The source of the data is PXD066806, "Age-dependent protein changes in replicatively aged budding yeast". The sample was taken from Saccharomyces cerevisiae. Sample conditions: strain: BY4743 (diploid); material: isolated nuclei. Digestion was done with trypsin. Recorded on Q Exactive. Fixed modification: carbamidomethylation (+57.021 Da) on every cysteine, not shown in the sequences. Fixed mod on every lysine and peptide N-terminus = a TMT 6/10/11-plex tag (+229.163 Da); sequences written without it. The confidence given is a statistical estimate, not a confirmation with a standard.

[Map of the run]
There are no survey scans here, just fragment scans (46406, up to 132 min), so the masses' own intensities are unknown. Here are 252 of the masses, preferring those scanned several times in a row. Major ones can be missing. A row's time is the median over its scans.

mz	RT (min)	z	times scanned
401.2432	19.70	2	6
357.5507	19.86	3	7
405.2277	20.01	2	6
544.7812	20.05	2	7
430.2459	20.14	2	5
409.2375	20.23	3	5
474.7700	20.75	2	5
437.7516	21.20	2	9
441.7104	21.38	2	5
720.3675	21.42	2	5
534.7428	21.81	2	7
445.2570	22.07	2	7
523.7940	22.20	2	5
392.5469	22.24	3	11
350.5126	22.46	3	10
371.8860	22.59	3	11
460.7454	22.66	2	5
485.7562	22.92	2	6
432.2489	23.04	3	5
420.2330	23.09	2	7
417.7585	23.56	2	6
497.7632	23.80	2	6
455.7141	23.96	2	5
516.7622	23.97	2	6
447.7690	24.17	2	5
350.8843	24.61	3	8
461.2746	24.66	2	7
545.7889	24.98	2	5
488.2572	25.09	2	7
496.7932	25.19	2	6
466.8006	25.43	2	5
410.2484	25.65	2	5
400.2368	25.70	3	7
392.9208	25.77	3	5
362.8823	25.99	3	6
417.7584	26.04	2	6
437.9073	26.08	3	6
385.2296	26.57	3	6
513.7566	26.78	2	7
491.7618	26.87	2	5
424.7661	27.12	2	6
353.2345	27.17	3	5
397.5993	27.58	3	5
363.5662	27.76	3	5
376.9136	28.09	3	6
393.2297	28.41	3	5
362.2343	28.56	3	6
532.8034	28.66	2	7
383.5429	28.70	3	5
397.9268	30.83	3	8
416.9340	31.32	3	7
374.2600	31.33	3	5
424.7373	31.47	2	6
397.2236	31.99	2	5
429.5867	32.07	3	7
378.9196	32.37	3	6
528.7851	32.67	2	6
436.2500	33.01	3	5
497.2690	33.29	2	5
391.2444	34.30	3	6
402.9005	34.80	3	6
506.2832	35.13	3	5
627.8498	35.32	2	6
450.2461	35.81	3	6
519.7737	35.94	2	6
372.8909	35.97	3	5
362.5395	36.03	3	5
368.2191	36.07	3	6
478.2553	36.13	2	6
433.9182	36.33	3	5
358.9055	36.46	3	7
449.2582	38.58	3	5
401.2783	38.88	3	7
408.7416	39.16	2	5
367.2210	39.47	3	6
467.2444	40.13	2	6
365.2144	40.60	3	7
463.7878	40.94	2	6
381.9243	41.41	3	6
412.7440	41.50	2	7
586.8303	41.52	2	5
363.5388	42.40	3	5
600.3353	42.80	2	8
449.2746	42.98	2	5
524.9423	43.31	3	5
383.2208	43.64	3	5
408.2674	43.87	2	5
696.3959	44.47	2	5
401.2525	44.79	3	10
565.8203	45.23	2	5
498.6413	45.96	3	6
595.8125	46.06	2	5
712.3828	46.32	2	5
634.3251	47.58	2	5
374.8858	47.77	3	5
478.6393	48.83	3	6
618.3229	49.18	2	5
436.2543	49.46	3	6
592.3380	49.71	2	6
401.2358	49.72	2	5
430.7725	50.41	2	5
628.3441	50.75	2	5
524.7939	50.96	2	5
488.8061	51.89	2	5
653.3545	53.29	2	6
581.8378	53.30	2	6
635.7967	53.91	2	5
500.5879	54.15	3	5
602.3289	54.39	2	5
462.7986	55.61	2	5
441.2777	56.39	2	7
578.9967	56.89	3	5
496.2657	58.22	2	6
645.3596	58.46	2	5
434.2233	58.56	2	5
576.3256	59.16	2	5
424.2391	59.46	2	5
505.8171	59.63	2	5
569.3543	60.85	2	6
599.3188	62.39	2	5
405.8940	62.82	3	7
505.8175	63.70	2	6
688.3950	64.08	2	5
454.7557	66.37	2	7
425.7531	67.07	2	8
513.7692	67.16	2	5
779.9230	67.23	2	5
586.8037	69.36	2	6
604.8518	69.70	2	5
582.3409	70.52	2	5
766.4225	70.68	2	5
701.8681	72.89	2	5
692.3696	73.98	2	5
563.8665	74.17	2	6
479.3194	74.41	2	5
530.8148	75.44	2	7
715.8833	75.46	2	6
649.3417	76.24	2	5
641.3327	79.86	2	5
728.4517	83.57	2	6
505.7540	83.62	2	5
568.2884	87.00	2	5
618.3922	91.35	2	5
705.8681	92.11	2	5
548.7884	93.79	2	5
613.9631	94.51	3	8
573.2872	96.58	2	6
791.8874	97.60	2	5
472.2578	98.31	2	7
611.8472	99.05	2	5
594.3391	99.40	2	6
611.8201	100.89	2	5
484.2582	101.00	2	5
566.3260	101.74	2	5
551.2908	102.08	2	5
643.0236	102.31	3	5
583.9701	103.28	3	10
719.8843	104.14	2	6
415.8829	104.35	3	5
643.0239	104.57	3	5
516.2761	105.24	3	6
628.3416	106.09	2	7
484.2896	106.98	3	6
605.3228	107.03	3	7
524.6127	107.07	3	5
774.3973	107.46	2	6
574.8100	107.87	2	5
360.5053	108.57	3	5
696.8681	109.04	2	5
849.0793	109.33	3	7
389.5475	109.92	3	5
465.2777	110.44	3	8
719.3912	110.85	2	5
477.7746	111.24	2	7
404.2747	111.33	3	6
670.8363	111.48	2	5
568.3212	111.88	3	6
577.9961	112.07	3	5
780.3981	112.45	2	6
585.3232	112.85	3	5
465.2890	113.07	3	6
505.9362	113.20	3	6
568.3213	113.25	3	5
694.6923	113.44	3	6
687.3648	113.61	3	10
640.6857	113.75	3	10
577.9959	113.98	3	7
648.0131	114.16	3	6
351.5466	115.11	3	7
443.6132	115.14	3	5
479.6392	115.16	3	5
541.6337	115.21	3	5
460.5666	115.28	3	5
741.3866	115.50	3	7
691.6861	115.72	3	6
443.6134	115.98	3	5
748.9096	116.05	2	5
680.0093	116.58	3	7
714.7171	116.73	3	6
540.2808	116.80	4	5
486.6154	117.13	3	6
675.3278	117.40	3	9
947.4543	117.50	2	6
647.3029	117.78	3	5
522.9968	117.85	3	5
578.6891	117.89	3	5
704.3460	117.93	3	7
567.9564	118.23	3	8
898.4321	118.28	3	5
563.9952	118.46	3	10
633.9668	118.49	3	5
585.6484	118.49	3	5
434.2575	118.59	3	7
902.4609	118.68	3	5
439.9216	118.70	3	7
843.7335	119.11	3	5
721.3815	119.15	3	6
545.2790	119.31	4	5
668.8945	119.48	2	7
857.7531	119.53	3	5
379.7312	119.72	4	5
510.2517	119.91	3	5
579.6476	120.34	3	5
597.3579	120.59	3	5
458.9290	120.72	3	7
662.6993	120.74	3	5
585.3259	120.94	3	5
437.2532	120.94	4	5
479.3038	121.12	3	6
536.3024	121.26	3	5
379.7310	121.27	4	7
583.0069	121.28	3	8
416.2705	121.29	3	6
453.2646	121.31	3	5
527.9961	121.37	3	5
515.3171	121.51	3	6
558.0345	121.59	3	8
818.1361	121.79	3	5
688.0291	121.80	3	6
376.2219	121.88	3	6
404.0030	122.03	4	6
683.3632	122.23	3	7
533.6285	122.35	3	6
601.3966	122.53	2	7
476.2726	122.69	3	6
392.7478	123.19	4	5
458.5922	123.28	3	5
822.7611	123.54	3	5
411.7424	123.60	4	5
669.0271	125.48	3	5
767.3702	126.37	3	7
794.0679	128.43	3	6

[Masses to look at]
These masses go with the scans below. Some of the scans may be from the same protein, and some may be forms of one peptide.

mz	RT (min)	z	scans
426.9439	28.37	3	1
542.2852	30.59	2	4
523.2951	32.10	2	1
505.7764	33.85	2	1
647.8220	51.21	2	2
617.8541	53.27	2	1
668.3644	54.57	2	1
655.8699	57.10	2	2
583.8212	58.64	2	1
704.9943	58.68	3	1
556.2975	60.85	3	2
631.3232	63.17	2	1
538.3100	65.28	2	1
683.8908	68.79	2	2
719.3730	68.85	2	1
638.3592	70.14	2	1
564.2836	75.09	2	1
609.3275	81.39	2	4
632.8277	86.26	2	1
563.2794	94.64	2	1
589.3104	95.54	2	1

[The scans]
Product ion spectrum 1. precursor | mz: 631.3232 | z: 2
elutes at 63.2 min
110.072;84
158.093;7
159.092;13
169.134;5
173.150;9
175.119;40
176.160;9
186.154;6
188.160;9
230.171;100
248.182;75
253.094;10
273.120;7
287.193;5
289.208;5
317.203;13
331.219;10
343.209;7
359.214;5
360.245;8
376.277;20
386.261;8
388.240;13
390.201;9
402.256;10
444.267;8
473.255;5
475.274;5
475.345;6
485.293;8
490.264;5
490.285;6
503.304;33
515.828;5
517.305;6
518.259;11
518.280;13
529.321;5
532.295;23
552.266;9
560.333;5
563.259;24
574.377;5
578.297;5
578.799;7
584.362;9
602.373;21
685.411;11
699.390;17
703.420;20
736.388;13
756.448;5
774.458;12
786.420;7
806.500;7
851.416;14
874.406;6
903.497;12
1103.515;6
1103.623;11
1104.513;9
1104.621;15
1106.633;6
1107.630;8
Fragment matches: y1 (175.119) | y4 (563.259) | y7 (874.406) | b1 (317.203) | b2 (388.240) | b3 (485.293) | b4 (584.362) | b5 (699.390) | b6 (786.420) | y1-NH3 (158.093) | y2-NH3 (273.120) | a1 (289.208) | a2 (360.245) | imm(W) (159.092) | intact tag (230.171)
Peptide: SAPVDSWDR
Confidence in the match: 0.99
Next best: n/a

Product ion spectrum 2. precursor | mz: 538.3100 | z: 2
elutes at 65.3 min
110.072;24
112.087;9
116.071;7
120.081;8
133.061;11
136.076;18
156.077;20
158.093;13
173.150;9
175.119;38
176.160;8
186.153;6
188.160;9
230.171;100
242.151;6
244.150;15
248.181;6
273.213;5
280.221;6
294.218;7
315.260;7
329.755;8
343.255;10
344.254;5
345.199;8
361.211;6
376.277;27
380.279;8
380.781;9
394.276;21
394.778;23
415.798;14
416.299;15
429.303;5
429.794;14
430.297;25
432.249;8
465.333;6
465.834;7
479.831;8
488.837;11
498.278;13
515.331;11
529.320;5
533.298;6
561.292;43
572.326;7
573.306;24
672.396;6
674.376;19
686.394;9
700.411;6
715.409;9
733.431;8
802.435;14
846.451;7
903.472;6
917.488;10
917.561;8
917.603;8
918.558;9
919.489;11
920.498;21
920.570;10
Fragment matches: none
Peptide: unidentified

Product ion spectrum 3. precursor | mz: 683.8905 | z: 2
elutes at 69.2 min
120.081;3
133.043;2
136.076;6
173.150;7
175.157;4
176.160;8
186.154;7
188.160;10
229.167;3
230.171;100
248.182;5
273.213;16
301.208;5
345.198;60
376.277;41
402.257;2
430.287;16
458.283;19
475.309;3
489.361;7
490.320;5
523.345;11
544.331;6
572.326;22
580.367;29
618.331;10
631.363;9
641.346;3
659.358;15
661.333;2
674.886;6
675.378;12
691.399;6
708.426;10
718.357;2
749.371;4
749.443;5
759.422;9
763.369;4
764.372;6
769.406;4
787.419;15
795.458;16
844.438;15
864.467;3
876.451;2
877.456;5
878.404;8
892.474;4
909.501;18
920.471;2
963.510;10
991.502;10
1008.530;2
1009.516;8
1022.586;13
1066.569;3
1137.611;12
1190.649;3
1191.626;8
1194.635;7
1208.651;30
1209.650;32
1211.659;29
Fragment matches: y1 (376.277) | y2 (523.345) | y3 (580.367) | y4 (708.426) | y5 (795.458) | y6 (909.501) | y7 (1022.586) | b1 (345.198) | b2 (458.283) | b3 (572.326) | b4 (659.358) | b5 (787.419) | b6 (844.438) | b7 (991.502) | y4-NH3 (691.399) | y6-NH3 (892.474) | b4-H2O (641.346) | b5-H2O (769.406) | a2 (430.287) | a3 (544.331) | a4 (631.363) | a5 (759.422) | a7 (963.510) | precursor-H2O(2+) (674.886) | precursor-NH3(2+) (675.378) | imm(F) (120.081) | intact tag (230.171)
Peptide: DINSQGFK
Confidence in the match: 0.99
Next best: n/a

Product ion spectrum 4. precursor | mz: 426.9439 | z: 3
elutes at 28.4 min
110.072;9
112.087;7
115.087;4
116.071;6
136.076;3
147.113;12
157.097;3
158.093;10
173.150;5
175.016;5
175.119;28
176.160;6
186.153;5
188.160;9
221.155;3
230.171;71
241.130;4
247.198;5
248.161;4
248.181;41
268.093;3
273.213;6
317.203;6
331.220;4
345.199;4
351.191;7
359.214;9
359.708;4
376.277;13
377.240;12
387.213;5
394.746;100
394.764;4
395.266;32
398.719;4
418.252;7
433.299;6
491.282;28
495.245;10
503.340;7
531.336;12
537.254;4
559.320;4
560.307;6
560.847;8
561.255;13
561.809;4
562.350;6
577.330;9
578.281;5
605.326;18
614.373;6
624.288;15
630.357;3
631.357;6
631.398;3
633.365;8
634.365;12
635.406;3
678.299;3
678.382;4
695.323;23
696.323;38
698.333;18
Fragment matches: none
Peptide: no reliable match

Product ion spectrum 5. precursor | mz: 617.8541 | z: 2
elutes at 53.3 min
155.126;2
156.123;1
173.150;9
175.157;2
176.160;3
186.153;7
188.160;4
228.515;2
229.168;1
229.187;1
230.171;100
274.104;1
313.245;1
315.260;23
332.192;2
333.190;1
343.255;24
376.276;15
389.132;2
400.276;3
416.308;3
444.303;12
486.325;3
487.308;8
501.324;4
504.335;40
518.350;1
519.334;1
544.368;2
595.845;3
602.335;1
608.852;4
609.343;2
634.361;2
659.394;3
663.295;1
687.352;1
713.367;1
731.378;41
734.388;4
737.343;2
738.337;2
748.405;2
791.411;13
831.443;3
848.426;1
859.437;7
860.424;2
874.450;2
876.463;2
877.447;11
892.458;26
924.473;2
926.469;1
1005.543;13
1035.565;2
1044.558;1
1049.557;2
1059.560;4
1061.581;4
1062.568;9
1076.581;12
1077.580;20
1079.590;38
Fragment matches: y1 (376.276) | y2 (504.335) | y4 (734.388) | y5 (791.411) | y6 (892.458) | b1 (343.255) | b2 (444.303) | b3 (501.324) | b5 (731.378) | b6 (859.437) | y2-H2O (486.325) | y2-NH3 (487.308) | y3-NH3 (602.335) | y6-H2O (874.450) | b5-H2O (713.367) | a1 (315.260) | a2 (416.308) | a6 (831.443) | precursor-H2O(2+) (608.852) | precursor-NH3(2+) (609.343) | internal TGD (274.104) | internal TGDD (389.132) | intact tag (230.171)
Peptide: LTGDDQK
Confidence in the match: 0.98
Next best: n/a

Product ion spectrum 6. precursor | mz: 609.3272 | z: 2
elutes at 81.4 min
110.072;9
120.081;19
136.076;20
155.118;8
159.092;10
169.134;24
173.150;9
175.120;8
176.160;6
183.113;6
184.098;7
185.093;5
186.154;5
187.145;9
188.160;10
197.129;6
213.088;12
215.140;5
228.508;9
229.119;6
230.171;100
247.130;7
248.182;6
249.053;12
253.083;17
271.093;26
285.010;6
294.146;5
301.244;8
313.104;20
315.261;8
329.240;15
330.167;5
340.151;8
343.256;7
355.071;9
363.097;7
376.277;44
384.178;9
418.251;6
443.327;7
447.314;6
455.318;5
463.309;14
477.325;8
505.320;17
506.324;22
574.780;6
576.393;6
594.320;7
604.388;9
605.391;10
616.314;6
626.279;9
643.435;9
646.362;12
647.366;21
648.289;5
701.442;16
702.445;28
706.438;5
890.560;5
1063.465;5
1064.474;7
Fragment matches: none
Peptide: unknown

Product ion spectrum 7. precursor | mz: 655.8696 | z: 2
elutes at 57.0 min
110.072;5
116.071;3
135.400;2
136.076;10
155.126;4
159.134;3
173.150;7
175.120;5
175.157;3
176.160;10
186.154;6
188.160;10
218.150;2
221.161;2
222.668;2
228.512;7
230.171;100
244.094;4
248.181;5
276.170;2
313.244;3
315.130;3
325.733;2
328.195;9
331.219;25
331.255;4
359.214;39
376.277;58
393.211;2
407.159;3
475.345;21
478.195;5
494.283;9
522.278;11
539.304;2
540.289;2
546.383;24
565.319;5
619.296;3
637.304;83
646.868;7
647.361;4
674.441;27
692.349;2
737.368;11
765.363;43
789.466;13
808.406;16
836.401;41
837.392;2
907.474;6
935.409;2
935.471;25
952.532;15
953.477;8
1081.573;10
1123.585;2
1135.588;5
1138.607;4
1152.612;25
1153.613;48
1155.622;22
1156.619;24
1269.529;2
Fragment matches: y1 (376.277) | y2 (475.345) | y3 (546.383) | y4 (674.441) | y5 (789.466) | y6 (952.532) | b1 (359.214) | b2 (522.278) | b3 (637.304) | b4 (765.363) | b5 (836.401) | b6 (935.471) | b3-H2O (619.296) | a1 (331.219) | a2 (494.283) | a4 (737.368) | a5 (808.406) | a6 (907.474) | precursor-H2O(2+) (646.868) | precursor-NH3(2+) (647.361) | internal DQ (244.094) | internal DQA (315.130) | internal YDQ (407.159) | internal YDQA (478.195) | imm(Y) (136.076) | intact tag (230.171)
Peptide: EYDQAVK
Confidence in the match: 0.99
Next best: n/a

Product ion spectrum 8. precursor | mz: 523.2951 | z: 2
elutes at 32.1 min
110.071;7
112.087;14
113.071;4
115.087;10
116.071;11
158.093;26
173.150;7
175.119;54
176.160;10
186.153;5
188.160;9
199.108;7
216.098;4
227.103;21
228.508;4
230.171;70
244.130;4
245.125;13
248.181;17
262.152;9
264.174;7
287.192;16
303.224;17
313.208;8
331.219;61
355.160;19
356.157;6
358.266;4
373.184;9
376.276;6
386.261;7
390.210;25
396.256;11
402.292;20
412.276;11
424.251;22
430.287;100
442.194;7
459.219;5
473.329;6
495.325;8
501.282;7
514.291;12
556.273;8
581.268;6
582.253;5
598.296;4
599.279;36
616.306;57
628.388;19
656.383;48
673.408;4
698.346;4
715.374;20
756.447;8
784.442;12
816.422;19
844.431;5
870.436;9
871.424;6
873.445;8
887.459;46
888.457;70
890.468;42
Fragment matches: y1 (175.119) | y2 (262.152) | y3 (390.210) | y5 (616.306) | y6 (715.374) | b1 (331.219) | b2 (430.287) | b4 (656.383) | b5 (784.442) | y1-NH3 (158.093) | y2-NH3 (245.125) | y3-NH3 (373.184) | y5-H2O (598.296) | y5-NH3 (599.279) | y6-NH3 (698.346) | b2-H2O (412.276) | a1 (303.224) | a2 (402.292) | a4 (628.388) | a5 (756.447) | precursor-H2O(2+) (514.291) | internal PE-CO (199.108) | internal QS (216.098) | internal PE (227.103) | internal PEQ (355.160) | internal PEQS (442.194) | imm(R-NH3) (112.087) | intact tag (230.171)
Peptide: TVPEQSR
Confidence in the match: 0.99
Next best: n/a

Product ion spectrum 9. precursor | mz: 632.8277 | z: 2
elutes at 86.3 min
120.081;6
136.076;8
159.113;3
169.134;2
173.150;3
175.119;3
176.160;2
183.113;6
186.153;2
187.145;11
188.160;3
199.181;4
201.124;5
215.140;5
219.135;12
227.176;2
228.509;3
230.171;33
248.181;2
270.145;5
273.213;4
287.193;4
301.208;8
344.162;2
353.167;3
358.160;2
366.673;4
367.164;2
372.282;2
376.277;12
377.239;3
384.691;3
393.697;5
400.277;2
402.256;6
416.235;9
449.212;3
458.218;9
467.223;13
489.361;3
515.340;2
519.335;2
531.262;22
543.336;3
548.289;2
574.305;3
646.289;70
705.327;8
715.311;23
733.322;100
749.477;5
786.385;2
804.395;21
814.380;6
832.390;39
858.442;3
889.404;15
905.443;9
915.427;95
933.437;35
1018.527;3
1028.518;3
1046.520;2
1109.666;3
Fragment matches: y2 (219.135) | b1 (301.208) | b2 (416.235) | b3 (531.262) | b4 (646.289) | b5 (733.322) | b6 (832.390) | b7 (933.437) | b8 (1046.520) | y2-H2O (201.124) | b5-H2O (715.311) | b6-H2O (814.380) | b7-H2O (915.427) | b8-H2O (1028.518) | a1 (273.213) | a5 (705.327) | a6 (804.395) | a7 (905.443) | a8 (1018.527) | internal TI-CO (187.145) | internal II-CO (199.181) | internal TI (215.140) | internal II (227.176) | intact tag (230.171)
Peptide: ADDDSVTIIS
Confidence in the match: 0.99
Next best: n/a

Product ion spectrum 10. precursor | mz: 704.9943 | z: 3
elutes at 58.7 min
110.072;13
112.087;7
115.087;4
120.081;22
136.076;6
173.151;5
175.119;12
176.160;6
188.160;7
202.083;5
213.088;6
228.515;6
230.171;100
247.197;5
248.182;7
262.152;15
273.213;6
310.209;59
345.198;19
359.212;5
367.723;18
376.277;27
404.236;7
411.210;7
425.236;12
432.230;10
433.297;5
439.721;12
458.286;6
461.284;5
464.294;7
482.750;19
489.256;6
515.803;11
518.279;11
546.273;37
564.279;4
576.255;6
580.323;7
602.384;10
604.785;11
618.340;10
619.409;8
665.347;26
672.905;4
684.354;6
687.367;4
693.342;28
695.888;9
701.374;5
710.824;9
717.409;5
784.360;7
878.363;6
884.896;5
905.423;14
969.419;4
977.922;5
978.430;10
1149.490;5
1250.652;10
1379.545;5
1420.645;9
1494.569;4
Fragment matches: y1 (376.277) | y3 (619.409) | y3(2+) (310.209) | y4(2+) (367.723) | y5(2+) (425.236) | y6(2+) (482.750) | y8(2+) (604.785) | y10 (1420.645) | y10(2+) (710.824) | y11(2+) (784.360) | y13(2+) (884.896) | b1 (345.198) | b2 (432.230) | b3 (546.273) | b4 (693.342) | b6 (905.423) | b8 (1149.490) | b10 (1379.545) | b11 (1494.569) | y3-NH3 (602.384) | y4-NH3 (717.409) | y4-NH3(2+) (359.212) | a2 (404.236) | a3 (518.279) | a4 (665.347) | internal SN (202.083) | internal PD (213.088) | imm(R-NH3) (112.087) | imm(F) (120.081) | intact tag (230.171)
Peptide: DSNFPDEDDDDSRK
Confidence in the match: 0.99
Next best: n/a

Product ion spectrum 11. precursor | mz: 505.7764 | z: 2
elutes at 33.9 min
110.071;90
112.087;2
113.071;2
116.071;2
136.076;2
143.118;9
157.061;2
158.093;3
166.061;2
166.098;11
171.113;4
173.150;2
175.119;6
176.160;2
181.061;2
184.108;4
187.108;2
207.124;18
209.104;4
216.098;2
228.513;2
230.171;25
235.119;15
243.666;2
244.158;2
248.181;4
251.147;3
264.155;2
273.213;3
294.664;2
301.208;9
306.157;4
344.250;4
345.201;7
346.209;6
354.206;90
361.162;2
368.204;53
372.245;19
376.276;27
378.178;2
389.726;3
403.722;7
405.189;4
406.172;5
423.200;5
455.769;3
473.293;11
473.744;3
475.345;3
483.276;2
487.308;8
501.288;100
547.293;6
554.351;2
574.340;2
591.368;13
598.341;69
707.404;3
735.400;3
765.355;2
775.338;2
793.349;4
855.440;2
Fragment matches: b1 (301.208) | b2 (372.245) | b3 (501.288) | b4 (598.341) | b5 (735.400) | b5(2+) (368.204) | b6(2+) (403.722) | y2-H2O (187.108) | b3-H2O (483.276) | a1 (273.213) | a2 (344.250) | a3 (473.293) | a5 (707.404) | internal AV-CO (143.118) | internal AV (171.113) | internal PH-CO (207.124) | internal HA (209.104) | internal PH (235.119) | internal PHA (306.157) | imm(H) (110.071) | intact tag (230.171)
Peptide: AAEPHAVS
Confidence in the match: 0.85
Next best: other (prob. 0.15)

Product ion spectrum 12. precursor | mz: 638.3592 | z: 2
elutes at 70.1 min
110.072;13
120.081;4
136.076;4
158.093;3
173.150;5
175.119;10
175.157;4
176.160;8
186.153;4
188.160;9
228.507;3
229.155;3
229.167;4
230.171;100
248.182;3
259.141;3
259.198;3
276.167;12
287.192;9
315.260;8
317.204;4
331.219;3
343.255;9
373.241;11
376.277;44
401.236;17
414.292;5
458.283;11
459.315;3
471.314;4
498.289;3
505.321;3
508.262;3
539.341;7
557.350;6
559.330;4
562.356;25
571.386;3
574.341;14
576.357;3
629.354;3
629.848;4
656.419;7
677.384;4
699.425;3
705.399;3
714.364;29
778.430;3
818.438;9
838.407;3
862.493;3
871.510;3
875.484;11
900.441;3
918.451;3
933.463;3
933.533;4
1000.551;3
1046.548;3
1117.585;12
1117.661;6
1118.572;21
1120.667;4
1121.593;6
Fragment matches: y1 (175.119) | y2 (276.167) | y7 (818.438) | y8 (933.463) | b1 (343.255) | b2 (458.283) | b3 (557.350) | b4 (656.419) | b6 (871.510) | b7 (1000.551) | y1-NH3 (158.093) | y2-NH3 (259.141) | b3-H2O (539.341) | a1 (315.260) | precursor-H2O(2+) (629.354) | precursor-NH3(2+) (629.848) | intact tag (230.171)
Peptide: IDVVTNETR
Confidence in the match: 0.99
Next best: n/a

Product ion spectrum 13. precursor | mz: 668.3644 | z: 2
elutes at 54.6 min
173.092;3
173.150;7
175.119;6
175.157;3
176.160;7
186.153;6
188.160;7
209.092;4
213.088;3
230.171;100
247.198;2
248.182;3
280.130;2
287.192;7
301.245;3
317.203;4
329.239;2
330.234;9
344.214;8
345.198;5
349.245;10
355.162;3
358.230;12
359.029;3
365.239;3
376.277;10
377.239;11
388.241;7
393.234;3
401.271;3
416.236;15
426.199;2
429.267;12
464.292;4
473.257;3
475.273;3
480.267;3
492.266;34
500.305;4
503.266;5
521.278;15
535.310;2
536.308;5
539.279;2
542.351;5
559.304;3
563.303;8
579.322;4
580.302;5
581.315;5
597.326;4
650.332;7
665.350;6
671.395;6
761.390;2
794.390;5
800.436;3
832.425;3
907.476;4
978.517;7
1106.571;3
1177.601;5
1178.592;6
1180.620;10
Fragment matches: y1 (376.277) | y2 (536.308) | y3 (665.350) | y4 (794.390) | y5 (907.476) | y6 (978.517) | b1 (358.230) | b2 (429.267) | b3 (542.351) | b4 (671.395) | b5 (800.436) | a1 (330.234) | a2 (401.271) | intact tag (230.171)
Peptide: QALEECK
Confidence in the match: 0.90
Next best: n/a

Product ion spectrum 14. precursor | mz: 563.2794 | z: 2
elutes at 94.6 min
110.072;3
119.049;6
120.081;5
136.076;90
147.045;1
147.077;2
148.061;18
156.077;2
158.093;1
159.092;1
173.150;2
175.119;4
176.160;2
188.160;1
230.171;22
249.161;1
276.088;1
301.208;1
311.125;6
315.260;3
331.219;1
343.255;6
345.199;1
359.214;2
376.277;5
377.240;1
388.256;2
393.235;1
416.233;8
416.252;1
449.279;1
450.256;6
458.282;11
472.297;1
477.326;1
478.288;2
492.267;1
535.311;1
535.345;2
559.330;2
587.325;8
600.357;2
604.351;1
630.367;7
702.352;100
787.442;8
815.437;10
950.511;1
Fragment matches: y1 (148.061) | y2 (311.125) | b1 (343.255) | b2 (458.282) | b3 (587.325) | b4 (702.352) | b5 (815.437) | a1 (315.260) | a3 (559.330) | a5 (787.442) | imm(Y) (136.076) | intact tag (230.171)
Peptide: LDEDLYE
Confidence in the match: 0.95
Next best: n/a

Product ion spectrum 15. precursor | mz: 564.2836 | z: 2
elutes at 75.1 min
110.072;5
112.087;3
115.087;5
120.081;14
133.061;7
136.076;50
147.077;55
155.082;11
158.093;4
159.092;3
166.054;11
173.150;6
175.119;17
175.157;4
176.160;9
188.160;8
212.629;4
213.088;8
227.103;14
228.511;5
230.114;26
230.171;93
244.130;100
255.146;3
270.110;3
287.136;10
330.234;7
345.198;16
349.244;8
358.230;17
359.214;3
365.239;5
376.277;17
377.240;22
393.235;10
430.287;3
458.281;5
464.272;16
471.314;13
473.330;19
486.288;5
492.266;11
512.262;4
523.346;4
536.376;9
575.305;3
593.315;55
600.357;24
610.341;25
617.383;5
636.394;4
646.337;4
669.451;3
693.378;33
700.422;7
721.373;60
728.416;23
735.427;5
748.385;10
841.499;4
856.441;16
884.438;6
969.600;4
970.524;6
Fragment matches: y1 (147.077) | y2 (244.130) | b1 (377.240) | b2 (464.272) | b3 (593.315) | b4 (721.373) | b5 (884.438) | y2-NH3 (227.103) | b3-H2O (575.305) | a1 (349.244) | a4 (693.378) | a5 (856.441) | imm(F) (120.081) | imm(Y) (136.076) | intact tag (230.171)
Peptide: FSEQYPQ
Confidence in the match: 0.98
Next best: n/a

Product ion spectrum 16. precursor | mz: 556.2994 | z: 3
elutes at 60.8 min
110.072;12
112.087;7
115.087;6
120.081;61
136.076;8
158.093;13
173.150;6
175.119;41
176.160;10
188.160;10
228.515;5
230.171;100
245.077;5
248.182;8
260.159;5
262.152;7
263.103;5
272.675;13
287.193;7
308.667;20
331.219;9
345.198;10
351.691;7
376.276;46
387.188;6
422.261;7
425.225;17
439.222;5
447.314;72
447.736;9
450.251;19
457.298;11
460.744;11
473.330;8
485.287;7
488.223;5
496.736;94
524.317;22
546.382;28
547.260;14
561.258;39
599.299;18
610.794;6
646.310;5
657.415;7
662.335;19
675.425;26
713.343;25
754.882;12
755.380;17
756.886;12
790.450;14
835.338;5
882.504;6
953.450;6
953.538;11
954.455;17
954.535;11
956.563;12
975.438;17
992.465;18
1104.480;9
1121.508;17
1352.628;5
Fragment matches: y1 (376.276) | y2 (447.314) | y3 (546.382) | y4 (675.425) | y5 (790.450) | b1 (345.198) | b3(2+) (308.667) | b5(2+) (439.222) | b6 (992.465) | b6(2+) (496.736) | b7 (1121.508) | b7(2+) (561.258) | b8(2+) (610.794) | b9(2+) (646.310) | y4-H2O (657.415) | b3-NH3 (599.299) | b4-NH3 (713.343) | b6-NH3 (975.438) | b6-NH3(2+) (488.223) | b7-NH3 (1104.480) | internal DE (245.077) | internal FD (263.103) | imm(R-NH3) (112.087) | imm(F) (120.081) | intact tag (230.171)
Peptide: DRDNFDEVAK
Confidence in the match: 0.99
Next best: n/a

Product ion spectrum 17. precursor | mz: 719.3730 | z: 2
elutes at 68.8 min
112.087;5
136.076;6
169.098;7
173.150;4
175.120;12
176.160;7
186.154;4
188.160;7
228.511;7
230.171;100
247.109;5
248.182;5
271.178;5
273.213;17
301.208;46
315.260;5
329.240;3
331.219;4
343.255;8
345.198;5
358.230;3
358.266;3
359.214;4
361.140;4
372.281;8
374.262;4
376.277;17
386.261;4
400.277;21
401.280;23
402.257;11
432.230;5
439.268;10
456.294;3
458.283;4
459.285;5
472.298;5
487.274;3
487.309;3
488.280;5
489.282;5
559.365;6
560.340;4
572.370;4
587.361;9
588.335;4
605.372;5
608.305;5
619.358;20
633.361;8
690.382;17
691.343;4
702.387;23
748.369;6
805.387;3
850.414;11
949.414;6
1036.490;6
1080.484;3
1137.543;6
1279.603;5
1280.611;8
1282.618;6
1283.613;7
Fragment matches: y1 (376.277) | y3 (633.361) | y4 (690.382) | y5 (850.414) | y6 (1036.490) | y7 (1137.543) | b1 (301.208) | b2 (402.257) | b3 (588.335) | b4 (748.369) | b5 (805.387) | y1-H2O (358.266) | a1 (273.213) | a2 (374.262) | a3 (560.340) | intact tag (230.171)
Peptide: ATWCGPCK
Confidence in the match: 0.99
Next best: n/a

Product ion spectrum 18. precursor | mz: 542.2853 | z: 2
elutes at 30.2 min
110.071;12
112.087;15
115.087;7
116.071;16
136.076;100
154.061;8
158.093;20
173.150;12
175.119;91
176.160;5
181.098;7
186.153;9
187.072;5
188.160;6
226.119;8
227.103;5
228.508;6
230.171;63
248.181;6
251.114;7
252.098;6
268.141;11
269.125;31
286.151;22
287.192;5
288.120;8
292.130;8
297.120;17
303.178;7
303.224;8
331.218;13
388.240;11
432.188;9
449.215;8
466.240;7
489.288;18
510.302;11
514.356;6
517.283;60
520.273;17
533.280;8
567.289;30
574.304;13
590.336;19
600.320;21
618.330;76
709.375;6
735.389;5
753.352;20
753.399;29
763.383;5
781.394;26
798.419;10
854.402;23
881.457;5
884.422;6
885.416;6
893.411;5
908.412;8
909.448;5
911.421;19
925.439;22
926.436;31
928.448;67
Fragment matches: y1 (175.119) | y2 (303.178) | y3 (466.240) | y4 (567.289) | y6 (753.352) | b1 (331.218) | b2 (388.240) | b3 (517.283) | b4 (618.330) | b5 (781.394) | b6 (909.448) | y1-NH3 (158.093) | y2-NH3 (286.151) | y3-NH3 (449.215) | b4-H2O (600.320) | b5-H2O (763.383) | a1 (303.224) | a3 (489.288) | a4 (590.336) | a5 (753.399) | a6 (881.457) | precursor-H2O(2+) (533.280) | internal GE (187.072) | internal GET (288.120) | internal YQ (292.130) | imm(R-NH3) (112.087) | imm(Y) (136.076) | intact tag (230.171)
Peptide: TGETYQR
Confidence in the match: 0.99
Next best: n/a

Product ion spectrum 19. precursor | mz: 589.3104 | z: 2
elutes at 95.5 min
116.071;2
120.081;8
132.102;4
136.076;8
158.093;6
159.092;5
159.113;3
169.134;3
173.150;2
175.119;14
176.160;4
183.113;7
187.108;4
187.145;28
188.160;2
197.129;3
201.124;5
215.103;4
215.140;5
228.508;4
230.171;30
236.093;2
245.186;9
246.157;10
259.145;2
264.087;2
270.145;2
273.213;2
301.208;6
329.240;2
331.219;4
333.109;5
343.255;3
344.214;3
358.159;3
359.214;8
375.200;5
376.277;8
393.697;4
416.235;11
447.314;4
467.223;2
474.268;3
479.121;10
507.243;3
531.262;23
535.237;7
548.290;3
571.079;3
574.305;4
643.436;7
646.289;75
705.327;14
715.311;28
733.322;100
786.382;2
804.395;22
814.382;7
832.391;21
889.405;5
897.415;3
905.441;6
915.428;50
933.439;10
Relative to scan 9, the neutral mass is about 87.03 Da lighter. The peaks in common include that scan's b1, b2, b3, b4, b5, b6 and b7. Shifted by that mass: scan 9's y2 to 132.102 (y1 here).
Fragment matches: y1 (132.102) | y2 (245.186) | b1 (301.208) | b2 (416.235) | b3 (531.262) | b4 (646.289) | b5 (733.322) | b6 (832.391) | b7 (933.439) | b5-H2O (715.311) | b6-H2O (814.382) | b7-H2O (915.428) | a1 (273.213) | a5 (705.327) | a6 (804.395) | a7 (905.441) | internal SV-CO (159.113) | internal VT-H2O (183.113) | internal SV (187.108) | internal TI-CO (187.145) | internal TI-H2O (197.129) | internal VT (201.124) | internal TI (215.140) | intact tag (230.171)
Peptide: ADDDSVTII
Confidence in the match: 0.99
Next best: n/a

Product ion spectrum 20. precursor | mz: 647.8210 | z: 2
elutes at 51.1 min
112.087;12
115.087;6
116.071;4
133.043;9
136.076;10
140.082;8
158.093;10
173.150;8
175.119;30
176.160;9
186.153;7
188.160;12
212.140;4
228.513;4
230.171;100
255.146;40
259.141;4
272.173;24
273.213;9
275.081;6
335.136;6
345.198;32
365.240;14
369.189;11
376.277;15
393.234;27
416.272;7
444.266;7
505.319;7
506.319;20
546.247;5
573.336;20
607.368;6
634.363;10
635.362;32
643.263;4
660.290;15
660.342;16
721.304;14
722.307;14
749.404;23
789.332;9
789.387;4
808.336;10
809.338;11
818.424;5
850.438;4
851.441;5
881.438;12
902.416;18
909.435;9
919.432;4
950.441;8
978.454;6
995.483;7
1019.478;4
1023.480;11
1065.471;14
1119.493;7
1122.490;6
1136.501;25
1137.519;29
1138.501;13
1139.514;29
Fragment matches: y1 (175.119) | y2 (272.173) | y4 (546.247) | y5 (660.290) | y6 (789.332) | y7 (902.416) | b1 (393.234) | b2 (506.319) | b3 (635.362) | b4 (749.404) | b5 (909.435) | b6 (1023.480) | y1-NH3 (158.093) | y2-NH3 (255.146) | y3-NH3 (369.189) | y5-NH3 (643.263) | a1 (365.240) | a3 (607.368) | a5 (881.438) | a6 (995.483) | imm(R-NH3) (112.087) | imm(C(cam)) (133.043) | imm(Y) (136.076) | intact tag (230.171)
Peptide: YLENCNPR
Confidence in the match: 0.99
Next best: n/a

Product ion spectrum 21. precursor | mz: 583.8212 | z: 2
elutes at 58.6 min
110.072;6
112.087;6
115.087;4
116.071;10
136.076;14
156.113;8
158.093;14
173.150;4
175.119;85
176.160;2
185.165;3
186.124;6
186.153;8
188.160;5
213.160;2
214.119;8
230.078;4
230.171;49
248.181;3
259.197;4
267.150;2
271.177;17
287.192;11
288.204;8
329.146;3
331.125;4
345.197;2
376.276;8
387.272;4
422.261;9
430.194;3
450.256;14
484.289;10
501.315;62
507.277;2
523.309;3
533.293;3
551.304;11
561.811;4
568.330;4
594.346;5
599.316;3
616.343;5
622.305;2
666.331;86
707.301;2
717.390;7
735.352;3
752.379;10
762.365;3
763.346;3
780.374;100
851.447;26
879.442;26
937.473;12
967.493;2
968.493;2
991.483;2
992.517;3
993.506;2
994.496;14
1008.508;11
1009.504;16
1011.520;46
Fragment matches: y1 (175.119) | y2 (288.204) | y3 (387.272) | y4 (501.315) | y5 (616.343) | y6 (717.390) | b1 (287.192) | b2 (450.256) | b3 (551.304) | b4 (666.331) | b5 (780.374) | b6 (879.442) | y1-NH3 (158.093) | y2-NH3 (271.177) | y4-NH3 (484.289) | y5-NH3 (599.316) | b3-H2O (533.293) | b5-H2O (762.365) | b5-NH3 (763.346) | a1 (259.197) | a2 (422.261) | a3 (523.309) | a5 (752.379) | a6 (851.447) | internal VI-CO (185.165) | internal NV-CO (186.124) | internal VI (213.160) | internal NV (214.119) | internal DN (230.078) | internal DNV (329.146) | internal TDN (331.125) | internal TDNV (430.194) | imm(R-NH3) (112.087) | imm(Y) (136.076) | intact tag (230.171)
Peptide: GYTDNVIR
Confidence in the match: 0.99
Next best: n/a

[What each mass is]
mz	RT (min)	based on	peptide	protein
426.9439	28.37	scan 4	not assigned	-
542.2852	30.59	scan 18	TGETYQR	ASC1
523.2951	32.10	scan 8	TVPEQSR	SGT2
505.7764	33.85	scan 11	AAEPHAVS	ASC1
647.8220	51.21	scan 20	YLENCNPR	DPM1
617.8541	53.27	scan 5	LTGDDQK	ASC1
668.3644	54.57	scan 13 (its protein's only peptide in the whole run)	QALEECK	YGL140C (rests on one peptide)
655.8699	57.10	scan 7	EYDQAVK	SGT2
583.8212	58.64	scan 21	GYTDNVIR	ASC1
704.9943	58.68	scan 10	DSNFPDEDDDDSRK	SKP1
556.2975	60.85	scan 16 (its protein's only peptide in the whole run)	DRDNFDEVAK	ETR1 (rests on one peptide)
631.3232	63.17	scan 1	SAPVDSWDR	SKP1
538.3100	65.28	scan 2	not assigned	-
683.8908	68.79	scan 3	DINSQGFK	DPM1
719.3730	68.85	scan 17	ATWCGPCK	TRX1 (or a close relative)
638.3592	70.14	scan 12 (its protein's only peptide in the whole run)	IDVVTNETR	PIG2 (rests on one peptide)
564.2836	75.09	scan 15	FSEQYPQ	TRX1
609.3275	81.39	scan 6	not assigned	-
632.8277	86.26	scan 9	ADDDSVTIIS	ASC1
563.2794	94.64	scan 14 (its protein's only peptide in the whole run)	LDEDLYE	FRS2 (rests on one peptide)
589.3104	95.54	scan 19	ADDDSVTII	ASC1

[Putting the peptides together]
- Scans 1 and 10: 2 peptides of Suppressor of kinetochore protein 1 (SKP1, P52286). These scans cover residues 99-121 of its 194 residues.
- Scans 3 and 20: 2 peptides of Dolichol-phosphate mannosyltransferase (DPM1, P14020). These scans cover residues 168-183 of its 267 residues.
- Scans 5, 9, 11, 18, 19 and 21: 6 peptides of Small ribosomal subunit protein RACK1 (ASC1, P38011). These scans cover residues 47-53, 96-102, 162-171, 284-291 and 304-311 of its 319 residues.
- Scans 7 and 8: 2 peptides of Small glutamine-rich tetratricopeptide repeat-containing protein 2 (SGT2, Q12118). These scans cover residues 151-157 and 228-234 of its 346 residues.
- Scans 15 and 17: 2 peptides of Thioredoxin-1 (TRX1, P22217). These scans cover residues 27-34 and 43-49 of its 103 residues. 1 of the peptides could also come from a close relative.